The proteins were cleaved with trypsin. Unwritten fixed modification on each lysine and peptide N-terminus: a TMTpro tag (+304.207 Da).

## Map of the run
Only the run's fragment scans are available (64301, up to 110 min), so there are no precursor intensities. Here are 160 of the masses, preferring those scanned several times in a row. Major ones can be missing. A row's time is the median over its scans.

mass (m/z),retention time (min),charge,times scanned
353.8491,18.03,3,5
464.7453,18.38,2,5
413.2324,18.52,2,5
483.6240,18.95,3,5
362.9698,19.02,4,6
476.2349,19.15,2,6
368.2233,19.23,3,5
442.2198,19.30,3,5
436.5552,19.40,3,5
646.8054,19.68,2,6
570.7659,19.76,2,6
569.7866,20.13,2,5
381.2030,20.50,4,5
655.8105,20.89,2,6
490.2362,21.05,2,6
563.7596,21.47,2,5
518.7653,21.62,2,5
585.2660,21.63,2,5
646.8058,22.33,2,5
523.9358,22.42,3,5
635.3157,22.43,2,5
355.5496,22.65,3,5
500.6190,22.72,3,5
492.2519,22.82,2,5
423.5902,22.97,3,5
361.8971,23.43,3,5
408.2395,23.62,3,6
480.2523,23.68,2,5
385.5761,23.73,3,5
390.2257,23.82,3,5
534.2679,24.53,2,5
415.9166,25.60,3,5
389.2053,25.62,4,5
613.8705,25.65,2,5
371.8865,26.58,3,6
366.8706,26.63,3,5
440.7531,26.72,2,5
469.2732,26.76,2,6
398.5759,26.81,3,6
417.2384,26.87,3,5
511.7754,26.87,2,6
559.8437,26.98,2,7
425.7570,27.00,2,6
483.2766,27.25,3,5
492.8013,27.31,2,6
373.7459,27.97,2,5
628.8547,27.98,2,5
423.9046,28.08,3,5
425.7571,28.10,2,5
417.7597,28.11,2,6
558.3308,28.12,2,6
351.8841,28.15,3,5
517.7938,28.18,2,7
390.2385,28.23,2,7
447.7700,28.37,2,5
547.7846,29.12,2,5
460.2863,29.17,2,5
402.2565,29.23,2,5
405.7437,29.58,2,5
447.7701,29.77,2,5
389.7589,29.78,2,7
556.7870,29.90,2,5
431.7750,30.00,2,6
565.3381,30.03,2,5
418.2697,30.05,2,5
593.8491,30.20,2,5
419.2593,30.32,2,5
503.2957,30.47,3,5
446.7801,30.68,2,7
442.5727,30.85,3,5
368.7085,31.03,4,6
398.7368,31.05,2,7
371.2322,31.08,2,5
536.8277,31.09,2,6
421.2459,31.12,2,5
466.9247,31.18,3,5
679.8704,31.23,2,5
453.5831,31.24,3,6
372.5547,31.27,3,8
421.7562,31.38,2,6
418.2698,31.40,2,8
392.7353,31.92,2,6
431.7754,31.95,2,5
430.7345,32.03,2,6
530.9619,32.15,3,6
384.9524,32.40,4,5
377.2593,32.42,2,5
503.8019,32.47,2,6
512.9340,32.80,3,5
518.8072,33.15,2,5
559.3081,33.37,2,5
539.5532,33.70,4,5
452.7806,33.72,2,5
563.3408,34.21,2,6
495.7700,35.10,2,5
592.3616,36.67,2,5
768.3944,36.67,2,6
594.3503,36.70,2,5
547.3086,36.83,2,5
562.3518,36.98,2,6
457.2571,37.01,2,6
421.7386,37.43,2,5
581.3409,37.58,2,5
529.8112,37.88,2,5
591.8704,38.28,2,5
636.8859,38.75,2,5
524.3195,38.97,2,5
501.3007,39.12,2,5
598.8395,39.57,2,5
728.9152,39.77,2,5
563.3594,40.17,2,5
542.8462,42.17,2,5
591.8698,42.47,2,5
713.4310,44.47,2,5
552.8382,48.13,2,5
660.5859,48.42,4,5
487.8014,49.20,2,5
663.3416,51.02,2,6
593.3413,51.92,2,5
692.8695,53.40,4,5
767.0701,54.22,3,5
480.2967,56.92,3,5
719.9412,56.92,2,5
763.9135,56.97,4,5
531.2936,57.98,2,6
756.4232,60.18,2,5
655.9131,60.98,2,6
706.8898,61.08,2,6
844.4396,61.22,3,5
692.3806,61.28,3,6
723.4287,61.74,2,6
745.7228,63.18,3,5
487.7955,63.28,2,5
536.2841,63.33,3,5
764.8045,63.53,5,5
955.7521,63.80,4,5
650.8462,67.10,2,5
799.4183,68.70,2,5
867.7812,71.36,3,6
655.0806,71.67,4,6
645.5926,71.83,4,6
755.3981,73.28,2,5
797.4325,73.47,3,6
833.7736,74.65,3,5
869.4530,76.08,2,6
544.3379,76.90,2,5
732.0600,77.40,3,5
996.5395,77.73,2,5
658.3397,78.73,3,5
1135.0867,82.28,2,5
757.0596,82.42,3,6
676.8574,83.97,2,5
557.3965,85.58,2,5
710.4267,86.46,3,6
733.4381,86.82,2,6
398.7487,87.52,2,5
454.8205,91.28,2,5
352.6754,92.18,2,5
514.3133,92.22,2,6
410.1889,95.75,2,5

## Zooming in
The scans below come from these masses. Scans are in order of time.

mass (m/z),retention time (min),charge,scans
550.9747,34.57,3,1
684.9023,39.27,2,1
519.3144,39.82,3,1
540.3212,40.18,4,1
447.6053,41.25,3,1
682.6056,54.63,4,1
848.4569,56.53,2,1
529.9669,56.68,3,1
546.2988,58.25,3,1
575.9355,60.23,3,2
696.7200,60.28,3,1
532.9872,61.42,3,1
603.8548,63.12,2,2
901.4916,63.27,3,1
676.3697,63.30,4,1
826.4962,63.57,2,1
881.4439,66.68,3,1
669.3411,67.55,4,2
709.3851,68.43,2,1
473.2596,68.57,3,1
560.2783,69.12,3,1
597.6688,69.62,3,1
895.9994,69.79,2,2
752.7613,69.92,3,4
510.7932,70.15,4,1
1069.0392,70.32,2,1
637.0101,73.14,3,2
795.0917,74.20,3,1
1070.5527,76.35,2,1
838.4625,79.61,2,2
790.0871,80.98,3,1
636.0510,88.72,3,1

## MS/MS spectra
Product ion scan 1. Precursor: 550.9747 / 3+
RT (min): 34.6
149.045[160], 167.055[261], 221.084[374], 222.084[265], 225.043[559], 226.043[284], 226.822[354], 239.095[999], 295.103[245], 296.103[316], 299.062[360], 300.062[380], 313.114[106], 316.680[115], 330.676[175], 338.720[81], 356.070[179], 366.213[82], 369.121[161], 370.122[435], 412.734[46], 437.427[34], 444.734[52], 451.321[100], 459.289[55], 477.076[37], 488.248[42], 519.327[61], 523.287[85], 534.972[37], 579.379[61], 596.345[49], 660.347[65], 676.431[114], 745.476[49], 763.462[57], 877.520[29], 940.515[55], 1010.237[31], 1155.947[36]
Candidates, best first:
#1 AM[+15.9949]HVESPQK	fairly high
Interpreted peaks:
m/z 330.676: b3²⁺
m/z 338.720: y3²⁺
m/z 444.734: b5²⁺
m/z 451.321: y1
m/z 459.289: b2-CH4SO
m/z 488.248: b6²⁺
m/z 523.287: b2
m/z 579.379: y2
m/z 596.345: b3-CH4SO
m/z 660.347: b3
m/z 676.431: y3
m/z 763.462: y4

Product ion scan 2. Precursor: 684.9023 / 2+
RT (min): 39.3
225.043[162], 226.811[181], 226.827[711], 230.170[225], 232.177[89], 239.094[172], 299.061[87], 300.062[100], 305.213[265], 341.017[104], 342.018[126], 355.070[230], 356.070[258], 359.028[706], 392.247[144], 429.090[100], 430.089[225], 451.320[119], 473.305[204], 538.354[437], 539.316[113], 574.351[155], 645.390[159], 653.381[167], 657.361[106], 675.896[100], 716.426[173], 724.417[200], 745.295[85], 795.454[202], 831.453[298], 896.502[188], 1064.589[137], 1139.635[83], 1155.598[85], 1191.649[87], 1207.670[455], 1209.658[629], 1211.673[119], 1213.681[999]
Candidates, best first:
#1 PATAADSK	high
Interpreted peaks:
m/z 305.213: whole tag
m/z 451.320: y1
m/z 473.305: b2
m/z 538.354: y2
m/z 574.351: b3
m/z 645.390: b4
m/z 653.381: y3
m/z 675.896: precursor-H2O²⁺
m/z 716.426: b5
m/z 724.417: y4
m/z 795.454: y5
m/z 831.453: b6
m/z 896.502: y6

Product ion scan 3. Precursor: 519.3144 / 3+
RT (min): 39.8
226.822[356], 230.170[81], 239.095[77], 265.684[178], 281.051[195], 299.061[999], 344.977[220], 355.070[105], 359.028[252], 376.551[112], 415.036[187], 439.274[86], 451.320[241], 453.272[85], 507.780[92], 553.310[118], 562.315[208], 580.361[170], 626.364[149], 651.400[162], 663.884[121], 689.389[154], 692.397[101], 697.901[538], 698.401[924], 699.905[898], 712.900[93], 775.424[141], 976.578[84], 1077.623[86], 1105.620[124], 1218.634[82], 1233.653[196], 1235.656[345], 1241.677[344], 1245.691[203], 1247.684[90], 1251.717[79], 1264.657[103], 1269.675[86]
Candidates, best first:
#1 RTETLAEK	fairly high
Interpreted peaks:
m/z 451.320: y1
m/z 453.272: b5²⁺
m/z 553.310: b7²⁺
m/z 580.361: y2
m/z 651.400: y3
m/z 775.424: b4-NH3
m/z 976.578: b6
m/z 1077.623: y7-H2O
m/z 1105.620: b7

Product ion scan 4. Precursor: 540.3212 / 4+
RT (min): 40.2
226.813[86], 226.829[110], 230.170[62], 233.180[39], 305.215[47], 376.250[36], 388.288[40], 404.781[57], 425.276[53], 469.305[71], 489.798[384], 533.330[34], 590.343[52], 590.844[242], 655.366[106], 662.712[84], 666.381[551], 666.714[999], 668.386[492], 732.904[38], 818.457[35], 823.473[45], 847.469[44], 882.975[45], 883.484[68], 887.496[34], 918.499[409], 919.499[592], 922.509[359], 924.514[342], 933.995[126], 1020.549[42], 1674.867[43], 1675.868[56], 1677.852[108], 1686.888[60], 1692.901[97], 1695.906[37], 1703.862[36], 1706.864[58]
Candidates, best first:
#1 AKEQDELKER	high
Interpreted peaks:
m/z 305.215: whole tag
m/z 376.250: b1
m/z 404.781: b2²⁺
m/z 425.276: y4²⁺
m/z 469.305: b3²⁺
m/z 489.798: y5²⁺
m/z 533.330: b4²⁺
m/z 590.844: b5²⁺
m/z 655.366: b6²⁺

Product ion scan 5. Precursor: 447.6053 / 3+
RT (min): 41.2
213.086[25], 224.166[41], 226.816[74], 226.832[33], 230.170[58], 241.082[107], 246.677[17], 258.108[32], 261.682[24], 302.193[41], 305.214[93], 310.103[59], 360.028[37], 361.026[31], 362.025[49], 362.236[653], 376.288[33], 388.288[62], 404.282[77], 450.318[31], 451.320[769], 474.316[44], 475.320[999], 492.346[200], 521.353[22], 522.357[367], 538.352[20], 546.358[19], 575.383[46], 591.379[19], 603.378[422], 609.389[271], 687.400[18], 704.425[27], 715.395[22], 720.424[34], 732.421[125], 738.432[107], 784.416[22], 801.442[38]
Candidates, best first:
#1 GIQESAK	high
Interpreted peaks:
m/z 258.108: internal QE
m/z 261.682: y2²⁺
m/z 305.214: whole tag
m/z 362.236: b1
m/z 451.320: y1
m/z 475.320: b2
m/z 522.357: y2
m/z 575.383: a3
m/z 591.379: y3-H2O
m/z 603.378: b3
m/z 609.389: y3
m/z 704.425: a4
m/z 715.395: b4-NH3
m/z 720.424: y4-H2O
m/z 732.421: b4
m/z 738.432: y4
m/z 801.442: b5-H2O

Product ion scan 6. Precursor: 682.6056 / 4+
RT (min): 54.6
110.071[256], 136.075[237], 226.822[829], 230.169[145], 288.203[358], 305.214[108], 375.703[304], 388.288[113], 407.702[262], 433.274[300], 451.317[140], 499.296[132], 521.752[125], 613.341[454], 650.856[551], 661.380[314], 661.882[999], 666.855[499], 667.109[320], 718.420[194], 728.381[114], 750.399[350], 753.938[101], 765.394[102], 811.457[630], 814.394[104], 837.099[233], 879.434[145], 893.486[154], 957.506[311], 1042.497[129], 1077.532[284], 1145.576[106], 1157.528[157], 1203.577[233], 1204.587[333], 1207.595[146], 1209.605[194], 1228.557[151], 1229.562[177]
Candidates, best first:
#1 QLDNKDIADYEHNQLM[+15.9949]R	fairly high
Interpreted peaks:
m/z 110.071: immonium H
m/z 136.075: immonium Y
m/z 305.214: whole tag
m/z 375.703: y6-CH4SO²⁺
m/z 407.702: y6²⁺
m/z 433.274: b1
m/z 499.296: y4-CH4SO
m/z 613.341: y5-CH4SO
m/z 661.380: b3
m/z 661.882: b6²⁺
m/z 718.420: b7²⁺
m/z 750.399: y6-CH4SO
m/z 753.938: b8²⁺
m/z 811.457: b9²⁺
m/z 814.394: y6
m/z 957.506: b11²⁺
m/z 1042.497: y8-CH4SO
m/z 1157.528: y9-CH4SO

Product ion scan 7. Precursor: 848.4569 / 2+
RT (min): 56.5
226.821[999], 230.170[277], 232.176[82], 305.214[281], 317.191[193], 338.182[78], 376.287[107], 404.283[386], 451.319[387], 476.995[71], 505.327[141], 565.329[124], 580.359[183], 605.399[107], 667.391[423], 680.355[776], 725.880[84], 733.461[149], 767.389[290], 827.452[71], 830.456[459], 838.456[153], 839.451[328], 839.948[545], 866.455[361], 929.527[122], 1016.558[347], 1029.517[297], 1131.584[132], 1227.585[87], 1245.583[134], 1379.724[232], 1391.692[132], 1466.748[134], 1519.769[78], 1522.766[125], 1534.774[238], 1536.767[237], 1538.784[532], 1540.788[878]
Candidates, best first:
#1 PYDSVYSEK	high
Interpreted peaks:
m/z 305.214: whole tag
m/z 451.319: y1
m/z 565.329: b2
m/z 580.359: y2
m/z 667.391: y3
m/z 680.355: b3
m/z 767.389: b4
m/z 830.456: y4
m/z 838.456: a5
m/z 839.451: precursor-H2O²⁺
m/z 839.948: precursor-NH3²⁺
m/z 866.455: b5
m/z 929.527: y5
m/z 1016.558: y6
m/z 1029.517: b6
m/z 1131.584: y7
m/z 1227.585: b8-H2O
m/z 1245.583: b8

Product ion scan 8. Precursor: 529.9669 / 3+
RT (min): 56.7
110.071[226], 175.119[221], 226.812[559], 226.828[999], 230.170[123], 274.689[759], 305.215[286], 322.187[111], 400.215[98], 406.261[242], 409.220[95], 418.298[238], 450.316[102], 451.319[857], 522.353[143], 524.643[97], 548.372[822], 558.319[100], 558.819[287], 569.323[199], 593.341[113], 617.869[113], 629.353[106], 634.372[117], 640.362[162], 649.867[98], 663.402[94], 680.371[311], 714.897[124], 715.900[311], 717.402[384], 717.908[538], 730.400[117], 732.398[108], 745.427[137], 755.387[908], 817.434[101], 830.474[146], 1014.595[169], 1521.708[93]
Candidates, best first:
#1 TYADLGDPK	fairly high
Interpreted peaks:
m/z 274.689: y2²⁺
m/z 305.215: whole tag
m/z 406.261: b1
m/z 451.319: y1
m/z 548.372: y2
m/z 569.323: b2
m/z 640.362: b3
m/z 663.402: y3
m/z 755.387: b4

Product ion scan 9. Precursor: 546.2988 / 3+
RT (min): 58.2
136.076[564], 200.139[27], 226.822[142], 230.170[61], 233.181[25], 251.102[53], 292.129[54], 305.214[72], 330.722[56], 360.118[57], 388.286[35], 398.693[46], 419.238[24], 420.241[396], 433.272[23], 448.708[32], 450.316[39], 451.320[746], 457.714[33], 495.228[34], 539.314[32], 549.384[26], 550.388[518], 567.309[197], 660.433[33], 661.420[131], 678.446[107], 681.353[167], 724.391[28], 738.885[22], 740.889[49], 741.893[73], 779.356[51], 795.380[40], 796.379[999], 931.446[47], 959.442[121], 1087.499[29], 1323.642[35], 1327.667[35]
Candidates, best first:
#1 DFNDYQVK	high
Interpreted peaks:
m/z 136.076: immonium Y
m/z 292.129: internal YQ
m/z 305.214: whole tag
m/z 420.241: b1
m/z 451.320: y1
m/z 539.314: a2
m/z 550.388: y2
m/z 567.309: b2
m/z 660.433: y3-H2O
m/z 661.420: y3-NH3
m/z 678.446: y3
m/z 681.353: b3
m/z 779.356: b4-NH3
m/z 796.379: b4
m/z 931.446: a5
m/z 959.442: b5
m/z 1087.499: b6

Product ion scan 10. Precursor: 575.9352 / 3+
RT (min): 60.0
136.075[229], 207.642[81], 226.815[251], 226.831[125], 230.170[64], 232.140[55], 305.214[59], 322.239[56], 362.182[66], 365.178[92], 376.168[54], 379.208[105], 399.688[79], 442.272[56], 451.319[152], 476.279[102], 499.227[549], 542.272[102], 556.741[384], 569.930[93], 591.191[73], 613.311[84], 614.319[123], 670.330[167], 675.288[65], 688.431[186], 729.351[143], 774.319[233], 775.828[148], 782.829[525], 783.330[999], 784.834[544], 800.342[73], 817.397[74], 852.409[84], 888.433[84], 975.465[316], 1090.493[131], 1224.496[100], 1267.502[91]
Candidates, best first:
#1 HGDDSAFGAYFGR plus a sodium ion in place of a proton (+21.982 Da), site not determined	fairly high
Interpreted peaks:
m/z 136.075: immonium Y
m/z 232.140: y2
m/z 305.214: whole tag
m/z 362.182: y3-NH3
m/z 376.168: b4²⁺
m/z 379.208: y3
m/z 442.272: b1
m/z 542.272: y4
m/z 556.741: y10²⁺
m/z 569.930: precursor-H2O³⁺
m/z 613.311: y5
m/z 614.319: b3
m/z 670.330: y6
m/z 817.397: y7
m/z 888.433: y8
m/z 975.465: y9
m/z 1267.502: y12-NH3

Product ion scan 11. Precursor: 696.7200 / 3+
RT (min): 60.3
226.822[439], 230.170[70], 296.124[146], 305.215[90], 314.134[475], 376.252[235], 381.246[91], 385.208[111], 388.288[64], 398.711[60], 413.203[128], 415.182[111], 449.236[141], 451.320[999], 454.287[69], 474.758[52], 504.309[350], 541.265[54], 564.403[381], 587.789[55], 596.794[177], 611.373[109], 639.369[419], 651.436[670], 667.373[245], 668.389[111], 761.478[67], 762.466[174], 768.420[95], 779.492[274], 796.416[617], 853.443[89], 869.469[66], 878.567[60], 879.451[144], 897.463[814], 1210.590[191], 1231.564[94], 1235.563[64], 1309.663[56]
Candidates, best first:
#1 AQYETPTDVQSLK	high
Interpreted peaks:
m/z 296.124: internal PTD-H2O
m/z 305.215: whole tag
m/z 314.134: internal PTD
m/z 376.252: b1
m/z 381.246: y4-H2O²⁺
m/z 413.203: internal PTDV
m/z 415.182: internal TPTD
m/z 451.320: y1
m/z 504.309: b2
m/z 541.265: internal PTDVQ
m/z 564.403: y2
m/z 651.436: y3
m/z 667.373: b3
m/z 761.478: y4-H2O
m/z 762.466: y4-NH3
m/z 768.420: a4
m/z 779.492: y4
m/z 796.416: b4
m/z 869.469: a5
m/z 878.567: y5
m/z 879.451: b5-H2O
m/z 897.463: b5
m/z 1210.590: b8
m/z 1309.663: b9

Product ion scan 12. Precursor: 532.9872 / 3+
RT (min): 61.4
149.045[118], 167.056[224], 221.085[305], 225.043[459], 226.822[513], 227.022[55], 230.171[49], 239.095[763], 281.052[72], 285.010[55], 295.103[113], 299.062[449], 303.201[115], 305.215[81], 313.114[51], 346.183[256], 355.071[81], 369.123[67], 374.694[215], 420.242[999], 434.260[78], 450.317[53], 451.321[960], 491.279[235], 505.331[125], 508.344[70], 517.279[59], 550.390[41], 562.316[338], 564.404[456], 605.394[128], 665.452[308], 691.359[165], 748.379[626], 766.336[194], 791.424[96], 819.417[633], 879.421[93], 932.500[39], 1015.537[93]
Candidates, best first:
#1 DAAEGALTIK	high
Interpreted peaks:
m/z 305.215: whole tag
m/z 420.242: b1
m/z 451.321: y1
m/z 491.279: b2
m/z 562.316: b3
m/z 564.404: y2
m/z 665.452: y3
m/z 691.359: b4
m/z 748.379: b5
m/z 791.424: a6
m/z 819.417: b6
m/z 932.500: b7
m/z 1015.537: b8-H2O

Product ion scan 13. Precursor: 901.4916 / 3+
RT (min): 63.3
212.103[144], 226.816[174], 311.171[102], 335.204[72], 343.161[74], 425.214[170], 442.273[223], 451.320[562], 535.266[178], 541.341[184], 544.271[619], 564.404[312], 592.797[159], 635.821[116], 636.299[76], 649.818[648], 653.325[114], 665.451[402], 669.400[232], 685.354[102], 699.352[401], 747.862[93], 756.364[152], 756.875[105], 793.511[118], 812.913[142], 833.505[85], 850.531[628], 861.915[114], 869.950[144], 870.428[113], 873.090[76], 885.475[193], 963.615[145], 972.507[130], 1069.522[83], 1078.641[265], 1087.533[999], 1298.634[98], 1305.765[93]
Candidates, best first:
#1 HVQSESDPNVNIDIGQTIK	high
Interpreted peaks:
m/z 212.103: internal PN
m/z 311.171: internal PNV
m/z 335.204: b3²⁺
m/z 343.161: internal NID
m/z 425.214: internal PNVN
m/z 442.273: b1
m/z 451.320: y1
m/z 535.266: b7-H2O²⁺
m/z 541.341: b2
m/z 544.271: b7²⁺
m/z 564.404: y2
m/z 592.797: b8²⁺
m/z 649.818: b9²⁺
m/z 653.325: internal PNVNID
m/z 665.451: y3
m/z 669.400: b3
m/z 699.352: b10²⁺
m/z 747.862: b11-NH3²⁺
m/z 793.511: y4
m/z 812.913: b12²⁺
m/z 833.505: y5-NH3
m/z 850.531: y5
m/z 861.915: b13-NH3²⁺
m/z 870.428: b13²⁺
m/z 885.475: b5
m/z 963.615: y6
m/z 972.507: b6
m/z 1069.522: b7-H2O
m/z 1078.641: y7
m/z 1087.533: b7
m/z 1298.634: b9
m/z 1305.765: y9

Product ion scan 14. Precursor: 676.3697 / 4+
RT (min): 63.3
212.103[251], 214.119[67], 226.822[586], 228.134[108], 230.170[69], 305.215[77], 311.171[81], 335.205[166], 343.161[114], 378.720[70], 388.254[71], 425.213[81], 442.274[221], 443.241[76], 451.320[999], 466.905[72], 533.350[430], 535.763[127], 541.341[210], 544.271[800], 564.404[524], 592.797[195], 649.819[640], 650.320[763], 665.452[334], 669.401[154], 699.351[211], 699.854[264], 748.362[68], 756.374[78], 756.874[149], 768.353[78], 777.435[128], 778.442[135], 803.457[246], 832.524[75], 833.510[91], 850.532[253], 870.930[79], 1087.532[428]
The same neutral mass as scan 13, at another charge and at about the same time. The peaks in common include scan 13's b7²⁺, b8²⁺, b9²⁺, b10²⁺, y1, y2, y3 and y5.
Candidates, best first:
#1 HVQSESDPNVNIDIGQTIK	high
Interpreted peaks:
m/z 212.103: internal PN
m/z 214.119: internal NV
m/z 228.134: internal VQ
m/z 305.215: whole tag
m/z 311.171: internal PNV
m/z 335.205: b3²⁺
m/z 343.161: internal NID
m/z 378.720: b4²⁺
m/z 388.254: y4-H2O²⁺
m/z 425.213: internal PNVN
m/z 442.274: b1
m/z 443.241: b5²⁺
m/z 451.320: y1
m/z 541.341: b2
m/z 544.271: b7²⁺
m/z 564.404: y2
m/z 592.797: b8²⁺
m/z 649.819: b9²⁺
m/z 650.320: b9²⁺ 13C
m/z 665.452: y3
m/z 669.401: b3
m/z 699.351: b10²⁺
m/z 699.854: b10²⁺ 13C
m/z 756.374: b11²⁺
m/z 832.524: y5-H2O
m/z 833.510: y5-NH3
m/z 850.532: y5
m/z 1087.532: b7

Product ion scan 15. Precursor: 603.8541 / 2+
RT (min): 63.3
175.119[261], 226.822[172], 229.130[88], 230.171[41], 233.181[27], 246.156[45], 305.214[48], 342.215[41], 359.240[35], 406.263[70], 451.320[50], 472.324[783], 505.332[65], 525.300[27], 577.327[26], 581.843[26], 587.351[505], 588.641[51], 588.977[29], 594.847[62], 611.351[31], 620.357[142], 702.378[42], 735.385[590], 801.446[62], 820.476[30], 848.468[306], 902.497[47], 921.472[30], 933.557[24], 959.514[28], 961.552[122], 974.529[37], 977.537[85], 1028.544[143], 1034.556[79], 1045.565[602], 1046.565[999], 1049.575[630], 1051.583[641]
Candidates, best first:
#1 TVDDLLAR	high
Interpreted peaks:
m/z 175.119: y1
m/z 229.130: y2-NH3
m/z 246.156: y2
m/z 305.214: whole tag
m/z 342.215: y3-NH3
m/z 359.240: y3
m/z 406.263: b1
m/z 472.324: y4
m/z 505.332: b2
m/z 587.351: y5
m/z 594.847: precursor-H2O²⁺
m/z 620.357: b3
m/z 702.378: y6
m/z 735.385: b4
m/z 801.446: y7
m/z 820.476: a5
m/z 848.468: b5
m/z 933.557: a6
m/z 961.552: b6

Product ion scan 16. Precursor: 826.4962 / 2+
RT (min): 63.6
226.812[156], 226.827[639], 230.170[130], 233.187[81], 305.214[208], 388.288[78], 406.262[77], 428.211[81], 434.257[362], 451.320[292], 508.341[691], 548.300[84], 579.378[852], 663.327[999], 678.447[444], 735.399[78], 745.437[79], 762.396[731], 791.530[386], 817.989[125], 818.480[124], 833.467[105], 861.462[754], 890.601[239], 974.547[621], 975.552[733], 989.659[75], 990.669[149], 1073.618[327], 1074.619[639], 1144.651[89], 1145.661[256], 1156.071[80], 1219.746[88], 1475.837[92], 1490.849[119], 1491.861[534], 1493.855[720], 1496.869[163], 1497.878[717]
Candidates, best first:
#1 ENDVVLVAGK	high
Interpreted peaks:
m/z 305.214: whole tag
m/z 406.262: a1
m/z 428.211: internal NDVV
m/z 434.257: b1
m/z 451.320: y1
m/z 508.341: y2
m/z 548.300: b2
m/z 579.378: y3
m/z 663.327: b3
m/z 678.447: y4
m/z 762.396: b4
m/z 791.530: y5
m/z 817.989: precursor-NH3²⁺
m/z 833.467: a5
m/z 861.462: b5
m/z 890.601: y6
m/z 974.547: b6
m/z 975.552: b6 13C
m/z 989.659: y7
m/z 1073.618: b7
m/z 1144.651: b8

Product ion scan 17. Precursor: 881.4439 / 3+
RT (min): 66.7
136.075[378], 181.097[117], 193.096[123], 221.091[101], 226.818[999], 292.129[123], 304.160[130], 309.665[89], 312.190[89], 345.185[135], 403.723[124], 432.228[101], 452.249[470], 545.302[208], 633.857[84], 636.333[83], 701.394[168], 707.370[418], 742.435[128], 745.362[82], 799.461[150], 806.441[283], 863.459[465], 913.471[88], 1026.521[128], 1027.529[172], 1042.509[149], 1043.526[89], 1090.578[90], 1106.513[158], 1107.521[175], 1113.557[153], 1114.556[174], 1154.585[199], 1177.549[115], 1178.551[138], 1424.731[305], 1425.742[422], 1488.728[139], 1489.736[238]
Candidates, best first:
#1 M[+15.9949]PSAVGYQPTLAEEM[+15.9949]GVLQER	high
Interpreted peaks:
m/z 136.075: immonium Y
m/z 193.096: internal GY-CO
m/z 221.091: internal GY
m/z 292.129: internal YQ
m/z 304.160: y2
m/z 312.190: internal PTL
m/z 452.249: b1
m/z 545.302: y4
m/z 636.333: b3
m/z 701.394: y6
m/z 707.370: b4
m/z 742.435: b5-CH4SO
m/z 799.461: b6-CH4SO
m/z 806.441: b5
m/z 863.459: b6
m/z 913.471: y8-CH4SO
m/z 1026.521: b7
m/z 1042.509: y9-CH4SO
m/z 1090.578: b8-CH4SO
m/z 1106.513: y9
m/z 1107.521: y9 13C
m/z 1113.557: y10-CH4SO
m/z 1114.556: y10-CH4SO 13C
m/z 1154.585: b8
m/z 1177.549: y10
m/z 1178.551: y10 13C
m/z 1424.731: y13-CH4SO
m/z 1425.742: y13-CH4SO 13C
m/z 1488.728: y13
m/z 1489.736: y13 13C

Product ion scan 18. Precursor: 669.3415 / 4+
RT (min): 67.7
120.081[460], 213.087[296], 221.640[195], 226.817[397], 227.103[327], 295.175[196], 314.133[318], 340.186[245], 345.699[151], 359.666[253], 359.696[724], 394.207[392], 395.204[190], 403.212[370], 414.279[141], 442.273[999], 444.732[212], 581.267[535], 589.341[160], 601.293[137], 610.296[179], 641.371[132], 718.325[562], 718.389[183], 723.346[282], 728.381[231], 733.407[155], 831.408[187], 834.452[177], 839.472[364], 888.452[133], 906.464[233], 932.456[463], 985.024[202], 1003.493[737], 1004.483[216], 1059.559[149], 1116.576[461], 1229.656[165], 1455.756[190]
Candidates, best first:
#1 HFESTPDTPEIIATIHGEGYR	high
Interpreted peaks:
m/z 120.081: immonium F
m/z 213.087: internal PD
m/z 221.640: b1²⁺
m/z 227.103: internal PE
m/z 295.175: b2²⁺
m/z 314.133: internal TPD
m/z 340.186: internal PEI
m/z 359.666: y6²⁺
m/z 359.696: b3²⁺
m/z 394.207: b4-H2O²⁺
m/z 395.204: y3
m/z 403.212: b4²⁺
m/z 414.279: a1
m/z 442.273: b1
m/z 444.732: b5-H2O²⁺
m/z 581.267: y5
m/z 589.341: b2
m/z 601.293: b8-H2O²⁺
m/z 610.296: b8²⁺
m/z 718.325: y6
m/z 718.389: b3
m/z 723.346: b10²⁺
m/z 728.381: y13²⁺
m/z 831.408: y7
m/z 888.452: b5-H2O
m/z 906.464: b5
m/z 932.456: y8
m/z 1003.493: y9
m/z 1116.576: y10
m/z 1229.656: y11
m/z 1455.756: y13

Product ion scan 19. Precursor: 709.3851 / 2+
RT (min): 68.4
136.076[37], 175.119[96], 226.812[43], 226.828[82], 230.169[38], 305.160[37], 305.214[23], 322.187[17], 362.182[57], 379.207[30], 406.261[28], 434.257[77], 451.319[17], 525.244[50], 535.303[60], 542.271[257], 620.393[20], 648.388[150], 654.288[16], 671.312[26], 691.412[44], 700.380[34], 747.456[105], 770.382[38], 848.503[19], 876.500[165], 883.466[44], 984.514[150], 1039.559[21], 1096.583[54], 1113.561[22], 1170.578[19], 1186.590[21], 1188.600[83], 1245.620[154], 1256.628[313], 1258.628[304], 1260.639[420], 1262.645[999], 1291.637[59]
Candidates, best first:
#1 ETLVEYGFR	high
Interpreted peaks:
m/z 136.076: immonium Y
m/z 175.119: y1
m/z 305.160: y2-NH3
m/z 305.214: whole tag
m/z 322.187: y2
m/z 362.182: y3-NH3
m/z 379.207: y3
m/z 406.261: a1
m/z 434.257: b1
m/z 525.244: y4-NH3
m/z 535.303: b2
m/z 542.271: y4
m/z 620.393: a3
m/z 648.388: b3
m/z 654.288: y5-NH3
m/z 671.312: y5
m/z 700.380: precursor-H2O²⁺
m/z 747.456: b4
m/z 770.382: y6
m/z 848.503: a5
m/z 876.500: b5
m/z 883.466: y7
m/z 984.514: y8
m/z 1039.559: b6
m/z 1096.583: b7

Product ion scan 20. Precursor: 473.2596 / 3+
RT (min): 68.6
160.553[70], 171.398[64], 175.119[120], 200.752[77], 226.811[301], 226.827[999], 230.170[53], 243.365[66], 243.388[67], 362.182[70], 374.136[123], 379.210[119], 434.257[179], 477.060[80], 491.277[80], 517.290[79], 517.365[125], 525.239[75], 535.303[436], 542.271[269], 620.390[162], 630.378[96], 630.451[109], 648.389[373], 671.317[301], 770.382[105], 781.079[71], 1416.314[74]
The same neutral mass as scan 19, at another charge and at about the same time. The peaks in common include that scan's b1, b2, b3, y1, y3, y4, y5 and y6.
Candidates, best first:
#1 ETLVEYGFR	high
Interpreted peaks:
m/z 175.119: y1
m/z 362.182: y3-NH3
m/z 379.210: y3
m/z 434.257: b1
m/z 517.290: b2-H2O
m/z 535.303: b2
m/z 542.271: y4
m/z 620.390: a3
m/z 630.378: b3-H2O
m/z 648.389: b3
m/z 671.317: y5
m/z 770.382: y6

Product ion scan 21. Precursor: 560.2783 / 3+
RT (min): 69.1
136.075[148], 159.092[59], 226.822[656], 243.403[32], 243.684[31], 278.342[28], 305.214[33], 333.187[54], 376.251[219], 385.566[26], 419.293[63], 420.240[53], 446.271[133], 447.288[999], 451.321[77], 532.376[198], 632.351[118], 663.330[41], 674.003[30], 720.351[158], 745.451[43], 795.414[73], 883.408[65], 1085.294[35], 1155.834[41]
Candidates, best first:
#1 DQDGYYWITGR picked at isotope +1	high
Interpreted peaks:
m/z 136.075: immonium Y
m/z 159.092: immonium W
m/z 305.214: whole tag
m/z 333.187: y3
m/z 420.240: b1
m/z 446.271: y4
m/z 632.351: y5
m/z 663.330: b3
m/z 720.351: b4
m/z 795.414: y6
m/z 883.408: b5

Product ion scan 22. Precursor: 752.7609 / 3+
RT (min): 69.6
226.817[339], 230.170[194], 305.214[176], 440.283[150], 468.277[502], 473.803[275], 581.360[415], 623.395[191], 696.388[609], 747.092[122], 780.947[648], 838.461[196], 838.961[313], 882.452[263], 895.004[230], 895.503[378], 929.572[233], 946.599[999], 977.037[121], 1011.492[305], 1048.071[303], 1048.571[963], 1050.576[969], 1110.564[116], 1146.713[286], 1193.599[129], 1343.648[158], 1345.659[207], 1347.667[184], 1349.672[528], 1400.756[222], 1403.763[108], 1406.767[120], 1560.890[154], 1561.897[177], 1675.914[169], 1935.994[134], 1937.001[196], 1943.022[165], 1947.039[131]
Candidates, best first:
#1 YLN[+0.9840]GEEVTVPELKR	high
Interpreted peaks:
m/z 305.214: whole tag
m/z 440.283: a1
m/z 468.277: b1
m/z 473.803: y5²⁺
m/z 581.360: b2
m/z 623.395: y8²⁺
m/z 696.388: b3
m/z 747.092: precursor-NH3³⁺
m/z 780.947: y11²⁺
m/z 838.461: y12²⁺
m/z 838.961: y12²⁺ 13C
m/z 882.452: b5
m/z 895.004: y13²⁺
m/z 895.503: y13²⁺ 13C
m/z 929.572: y5-NH3
m/z 946.599: y5
m/z 1011.492: b6
m/z 1110.564: b7
m/z 1146.713: y7
m/z 1193.599: b8-H2O
m/z 1560.890: y11
m/z 1561.897: y11 13C
m/z 1675.914: y12

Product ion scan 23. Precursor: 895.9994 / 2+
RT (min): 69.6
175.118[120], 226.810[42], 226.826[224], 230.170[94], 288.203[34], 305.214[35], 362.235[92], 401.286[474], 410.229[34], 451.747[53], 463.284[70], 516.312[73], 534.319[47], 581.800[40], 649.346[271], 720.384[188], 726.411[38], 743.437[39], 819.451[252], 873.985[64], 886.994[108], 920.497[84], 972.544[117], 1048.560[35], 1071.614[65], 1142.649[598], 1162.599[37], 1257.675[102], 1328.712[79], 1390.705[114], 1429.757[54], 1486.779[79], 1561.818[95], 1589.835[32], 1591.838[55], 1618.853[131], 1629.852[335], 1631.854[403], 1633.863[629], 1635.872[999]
Candidates, best first:
#1 GTADAVTQNLDIIR	high
Interpreted peaks:
m/z 175.118: y1
m/z 288.203: y2
m/z 305.214: whole tag
m/z 362.235: b1
m/z 401.286: y3
m/z 463.284: b2
m/z 516.312: y4
m/z 534.319: b3
m/z 649.346: b4
m/z 720.384: b5
m/z 726.411: y6-NH3
m/z 743.437: y6
m/z 819.451: b6
m/z 886.994: precursor-H2O²⁺
m/z 920.497: b7
m/z 972.544: y8
m/z 1048.560: b8
m/z 1071.614: y9
m/z 1142.649: y10
m/z 1162.599: b9
m/z 1257.675: y11
m/z 1328.712: y12
m/z 1390.705: b11
m/z 1429.757: y13
m/z 1486.779: b12-NH3

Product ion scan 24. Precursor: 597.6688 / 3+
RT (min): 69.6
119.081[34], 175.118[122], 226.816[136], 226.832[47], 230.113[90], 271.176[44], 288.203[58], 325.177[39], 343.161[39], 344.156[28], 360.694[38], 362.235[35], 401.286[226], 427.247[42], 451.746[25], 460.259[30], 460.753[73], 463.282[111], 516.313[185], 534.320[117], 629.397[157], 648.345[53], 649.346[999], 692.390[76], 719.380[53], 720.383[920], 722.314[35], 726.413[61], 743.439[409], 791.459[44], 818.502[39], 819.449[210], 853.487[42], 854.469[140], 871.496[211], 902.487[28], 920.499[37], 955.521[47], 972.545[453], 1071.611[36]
The same neutral mass as scan 23, in a different charge state and at about the same time. Recurring here: that scan's b7, y1, y2, y3, y4, y6, y8 and y9.
Candidates, best first:
#1 GTADAVTQNLDIIR	high
Interpreted peaks:
m/z 175.118: y1
m/z 230.113: internal TQ
m/z 271.176: y2-NH3
m/z 288.203: y2
m/z 343.161: internal NLD
m/z 344.156: internal TQN
m/z 362.235: b1
m/z 401.286: y3
m/z 427.247: y7-H2O²⁺
m/z 463.282: b2
m/z 516.313: y4
m/z 534.320: b3
m/z 629.397: y5
m/z 649.346: b4
m/z 692.390: a5
m/z 720.383: b5
m/z 726.413: y6-NH3
m/z 743.439: y6
m/z 791.459: a6
m/z 819.449: b6
m/z 853.487: y7-H2O
m/z 854.469: y7-NH3
m/z 871.496: y7
m/z 902.487: b7-H2O
m/z 920.499: b7
m/z 955.521: y8-NH3
m/z 972.545: y8
m/z 1071.611: y9

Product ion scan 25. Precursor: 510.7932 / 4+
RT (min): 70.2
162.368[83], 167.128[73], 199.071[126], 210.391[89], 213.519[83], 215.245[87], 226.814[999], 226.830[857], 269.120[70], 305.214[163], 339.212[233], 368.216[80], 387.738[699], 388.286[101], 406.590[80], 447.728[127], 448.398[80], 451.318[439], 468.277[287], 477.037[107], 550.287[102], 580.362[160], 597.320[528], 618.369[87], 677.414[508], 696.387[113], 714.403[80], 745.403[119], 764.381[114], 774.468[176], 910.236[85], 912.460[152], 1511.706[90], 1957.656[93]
Candidates, best first:
#1 YEVSEVIAAPPEK	high
Interpreted peaks:
m/z 305.214: whole tag
m/z 339.212: y3²⁺
m/z 387.738: y4²⁺
m/z 451.318: y1
m/z 468.277: b1
m/z 580.362: y2
m/z 597.320: b2
m/z 677.414: y3
m/z 696.387: b3
m/z 774.468: y4
m/z 912.460: b5

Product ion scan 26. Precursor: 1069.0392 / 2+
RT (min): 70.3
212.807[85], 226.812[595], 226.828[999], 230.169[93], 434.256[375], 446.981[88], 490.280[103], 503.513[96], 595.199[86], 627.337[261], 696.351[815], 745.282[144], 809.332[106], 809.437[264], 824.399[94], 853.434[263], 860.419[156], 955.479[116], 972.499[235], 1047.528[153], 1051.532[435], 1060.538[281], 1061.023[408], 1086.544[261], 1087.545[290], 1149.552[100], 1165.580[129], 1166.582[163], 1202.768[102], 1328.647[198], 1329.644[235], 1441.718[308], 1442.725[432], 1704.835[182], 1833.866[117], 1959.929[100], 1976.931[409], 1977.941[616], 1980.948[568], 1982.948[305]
Candidates, best first:
#1 EFDLYNPTPEHAMLR	high
Interpreted peaks:
m/z 434.256: b1
m/z 490.280: y4
m/z 627.337: y5
m/z 696.351: b3
m/z 809.437: b4
m/z 824.399: b11²⁺
m/z 853.434: y7
m/z 972.499: b5
m/z 1051.532: y9
m/z 1086.544: b6
m/z 1087.545: b6 13C
m/z 1165.580: y10
m/z 1166.582: y10 13C
m/z 1328.647: y11
m/z 1329.644: y11 13C
m/z 1441.718: y12
m/z 1442.725: y12 13C

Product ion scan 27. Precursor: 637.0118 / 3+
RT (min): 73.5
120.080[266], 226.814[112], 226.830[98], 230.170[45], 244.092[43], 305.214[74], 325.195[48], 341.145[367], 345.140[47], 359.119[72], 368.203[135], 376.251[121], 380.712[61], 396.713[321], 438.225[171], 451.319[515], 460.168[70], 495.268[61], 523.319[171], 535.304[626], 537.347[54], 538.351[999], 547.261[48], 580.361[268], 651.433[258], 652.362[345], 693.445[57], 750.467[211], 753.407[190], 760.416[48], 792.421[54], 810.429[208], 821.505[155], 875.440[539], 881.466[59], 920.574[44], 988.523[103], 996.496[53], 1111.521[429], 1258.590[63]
Candidates, best first:
#1 AFETGADDFISK	high
Interpreted peaks:
m/z 120.080: immonium F
m/z 244.092: internal GAD
m/z 305.214: whole tag
m/z 345.140: internal TGAD
m/z 359.119: internal GADD
m/z 376.251: b1
m/z 451.319: y1
m/z 523.319: b2
m/z 538.351: y2
m/z 651.433: y3
m/z 652.362: b3
m/z 753.407: b4
m/z 792.421: b5-H2O
m/z 810.429: b5
m/z 881.466: b6
m/z 996.496: b7
m/z 1111.521: b8
m/z 1258.590: b9

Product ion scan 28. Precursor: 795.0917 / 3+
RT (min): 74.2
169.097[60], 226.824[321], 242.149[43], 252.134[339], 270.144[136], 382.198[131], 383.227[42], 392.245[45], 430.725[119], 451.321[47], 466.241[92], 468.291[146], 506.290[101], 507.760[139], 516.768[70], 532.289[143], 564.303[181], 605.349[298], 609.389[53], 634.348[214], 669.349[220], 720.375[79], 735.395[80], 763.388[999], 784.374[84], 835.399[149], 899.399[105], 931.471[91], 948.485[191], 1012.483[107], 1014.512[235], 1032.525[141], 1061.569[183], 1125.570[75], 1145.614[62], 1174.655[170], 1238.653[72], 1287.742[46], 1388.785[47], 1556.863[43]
Candidates, best first:
#1 SNQEPATILLIDDHPM[+15.9949]LR	high
Interpreted peaks:
m/z 169.097: internal PA
m/z 252.134: internal PAT-H2O
m/z 270.144: internal PAT
m/z 383.227: internal PATI
m/z 392.245: b1
m/z 468.291: y4-CH4SO
m/z 506.290: b2
m/z 532.289: y4
m/z 605.349: y5-CH4SO
m/z 634.348: b3
m/z 669.349: y5
m/z 720.375: y6-CH4SO
m/z 735.395: a4
m/z 763.388: b4
m/z 784.374: y6
m/z 835.399: y7-CH4SO
m/z 899.399: y7
m/z 931.471: b6
m/z 948.485: y8-CH4SO
m/z 1012.483: y8
m/z 1014.512: b7-H2O
m/z 1032.525: b7
m/z 1061.569: y9-CH4SO
m/z 1125.570: y9
m/z 1145.614: b8
m/z 1174.655: y10-CH4SO
m/z 1238.653: y10
m/z 1287.742: y11-CH4SO
m/z 1388.785: y12-CH4SO

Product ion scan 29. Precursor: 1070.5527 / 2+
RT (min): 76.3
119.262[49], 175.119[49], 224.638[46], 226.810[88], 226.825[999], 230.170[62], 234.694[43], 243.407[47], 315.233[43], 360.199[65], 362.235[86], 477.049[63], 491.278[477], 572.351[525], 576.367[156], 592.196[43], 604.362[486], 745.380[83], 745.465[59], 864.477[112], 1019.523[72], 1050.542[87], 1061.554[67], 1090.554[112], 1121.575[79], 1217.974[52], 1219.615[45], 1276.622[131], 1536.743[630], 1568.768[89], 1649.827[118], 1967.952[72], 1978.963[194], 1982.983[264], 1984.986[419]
Candidates, best first:
#1 GELPYGEAANFDLVGQR	high
Interpreted peaks:
m/z 175.119: y1
m/z 360.199: y3
m/z 362.235: b1
m/z 491.278: b2
m/z 572.351: y5
m/z 576.367: a3
m/z 604.362: b3
m/z 864.477: b5
m/z 1019.523: y9
m/z 1050.542: b7
m/z 1061.554: precursor-H2O²⁺
m/z 1090.554: y10
m/z 1121.575: b8
m/z 1219.615: y11
m/z 1276.622: y12
m/z 1536.743: y14
m/z 1568.768: b12
m/z 1649.827: y15

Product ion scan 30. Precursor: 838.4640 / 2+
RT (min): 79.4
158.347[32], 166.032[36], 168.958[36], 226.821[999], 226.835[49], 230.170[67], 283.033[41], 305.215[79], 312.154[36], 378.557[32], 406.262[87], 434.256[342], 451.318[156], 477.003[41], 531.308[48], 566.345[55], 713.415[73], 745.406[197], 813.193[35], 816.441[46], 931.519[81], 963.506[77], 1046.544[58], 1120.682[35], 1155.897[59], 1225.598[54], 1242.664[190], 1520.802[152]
Candidates, best first:
#1 EPVDAFFDK	high
Interpreted peaks:
m/z 305.215: whole tag
m/z 312.154: internal PVD
m/z 406.262: a1
m/z 434.256: b1
m/z 451.318: y1
m/z 531.308: b2
m/z 566.345: y2
m/z 713.415: y3
m/z 745.406: b4
m/z 816.441: b5
m/z 931.519: y5
m/z 963.506: b6
m/z 1046.544: y6
m/z 1225.598: b8
m/z 1242.664: y8

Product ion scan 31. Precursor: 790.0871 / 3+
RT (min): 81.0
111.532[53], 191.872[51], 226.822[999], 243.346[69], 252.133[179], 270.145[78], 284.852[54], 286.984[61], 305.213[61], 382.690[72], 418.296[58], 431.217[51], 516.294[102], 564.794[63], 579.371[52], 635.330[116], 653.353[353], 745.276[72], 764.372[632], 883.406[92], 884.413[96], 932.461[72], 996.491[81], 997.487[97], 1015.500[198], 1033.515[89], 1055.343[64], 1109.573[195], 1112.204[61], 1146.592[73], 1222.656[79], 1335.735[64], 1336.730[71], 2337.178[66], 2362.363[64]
Candidates, best first:
#1 SNQ[+0.9840]EPATILLIDDHPMLR	low
#2 SN[+0.9840]QEPATILLIDDHPMLR	low
Interpreted peaks (first sequence):
m/z 252.133: internal PAT-H2O
m/z 270.145: internal PAT
m/z 305.213: whole tag
m/z 516.294: y4
m/z 635.330: b3
m/z 653.353: y5
m/z 764.372: b4
m/z 883.406: y7
m/z 884.413: y7 13C
m/z 932.461: b6
m/z 996.491: y8
m/z 997.487: y8 13C
m/z 1015.500: b7-H2O
m/z 1033.515: b7
m/z 1109.573: y9
m/z 1146.592: b8
m/z 1222.656: y10
m/z 1335.735: y11
m/z 1336.730: y11 13C

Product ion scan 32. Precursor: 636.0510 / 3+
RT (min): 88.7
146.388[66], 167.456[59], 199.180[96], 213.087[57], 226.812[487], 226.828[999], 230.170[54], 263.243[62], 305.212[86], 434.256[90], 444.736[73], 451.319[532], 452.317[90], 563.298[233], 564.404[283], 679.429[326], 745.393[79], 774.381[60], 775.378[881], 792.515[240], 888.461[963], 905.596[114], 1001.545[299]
Candidates, best first:
#1 EEPDIILLDLK	high
Interpreted peaks:
m/z 213.087: internal PD
m/z 305.212: whole tag
m/z 434.256: b1
m/z 451.319: y1
m/z 563.298: b2
m/z 564.404: y2
m/z 679.429: y3
m/z 775.378: b4
m/z 792.515: y4
m/z 888.461: b5
m/z 905.596: y5
m/z 1001.545: b6

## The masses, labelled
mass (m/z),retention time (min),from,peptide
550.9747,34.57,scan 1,AM[+15.9949]HVESPQK
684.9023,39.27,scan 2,PATAADSK
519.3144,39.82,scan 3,RTETLAEK
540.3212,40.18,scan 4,AKEQDELKER
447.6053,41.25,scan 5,GIQESAK
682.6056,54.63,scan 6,QLDNKDIADYEHNQLM[+15.9949]R
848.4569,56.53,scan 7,PYDSVYSEK
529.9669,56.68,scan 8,TYADLGDPK
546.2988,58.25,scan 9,DFNDYQVK
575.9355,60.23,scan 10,"HGDDSAFGAYFGR, carrying a sodium ion in place of a proton (+21.982 Da) at an undetermined site"
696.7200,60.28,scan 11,AQYETPTDVQSLK
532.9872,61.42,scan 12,DAAEGALTIK
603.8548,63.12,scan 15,TVDDLLAR
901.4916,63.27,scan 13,HVQSESDPNVNIDIGQTIK
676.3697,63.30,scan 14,HVQSESDPNVNIDIGQTIK
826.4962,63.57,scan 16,ENDVVLVAGK
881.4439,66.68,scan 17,M[+15.9949]PSAVGYQPTLAEEM[+15.9949]GVLQER
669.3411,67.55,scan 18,HFESTPDTPEIIATIHGEGYR
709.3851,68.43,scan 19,ETLVEYGFR
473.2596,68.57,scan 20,ETLVEYGFR
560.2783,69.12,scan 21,DQDGYYWITGR picked at isotope +1
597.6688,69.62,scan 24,GTADAVTQNLDIIR
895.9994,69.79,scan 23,GTADAVTQNLDIIR
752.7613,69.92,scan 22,YLN[+0.9840]GEEVTVPELKR
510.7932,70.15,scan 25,YEVSEVIAAPPEK
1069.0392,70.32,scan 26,EFDLYNPTPEHAMLR
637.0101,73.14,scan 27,AFETGADDFISK
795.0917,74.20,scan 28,SNQEPATILLIDDHPM[+15.9949]LR
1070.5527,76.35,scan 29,GELPYGEAANFDLVGQR
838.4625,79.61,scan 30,EPVDAFFDK
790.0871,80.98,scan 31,SNQ[+0.9840]EPATILLIDDHPMLR (site uncertain)
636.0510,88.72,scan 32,EEPDIILLDLK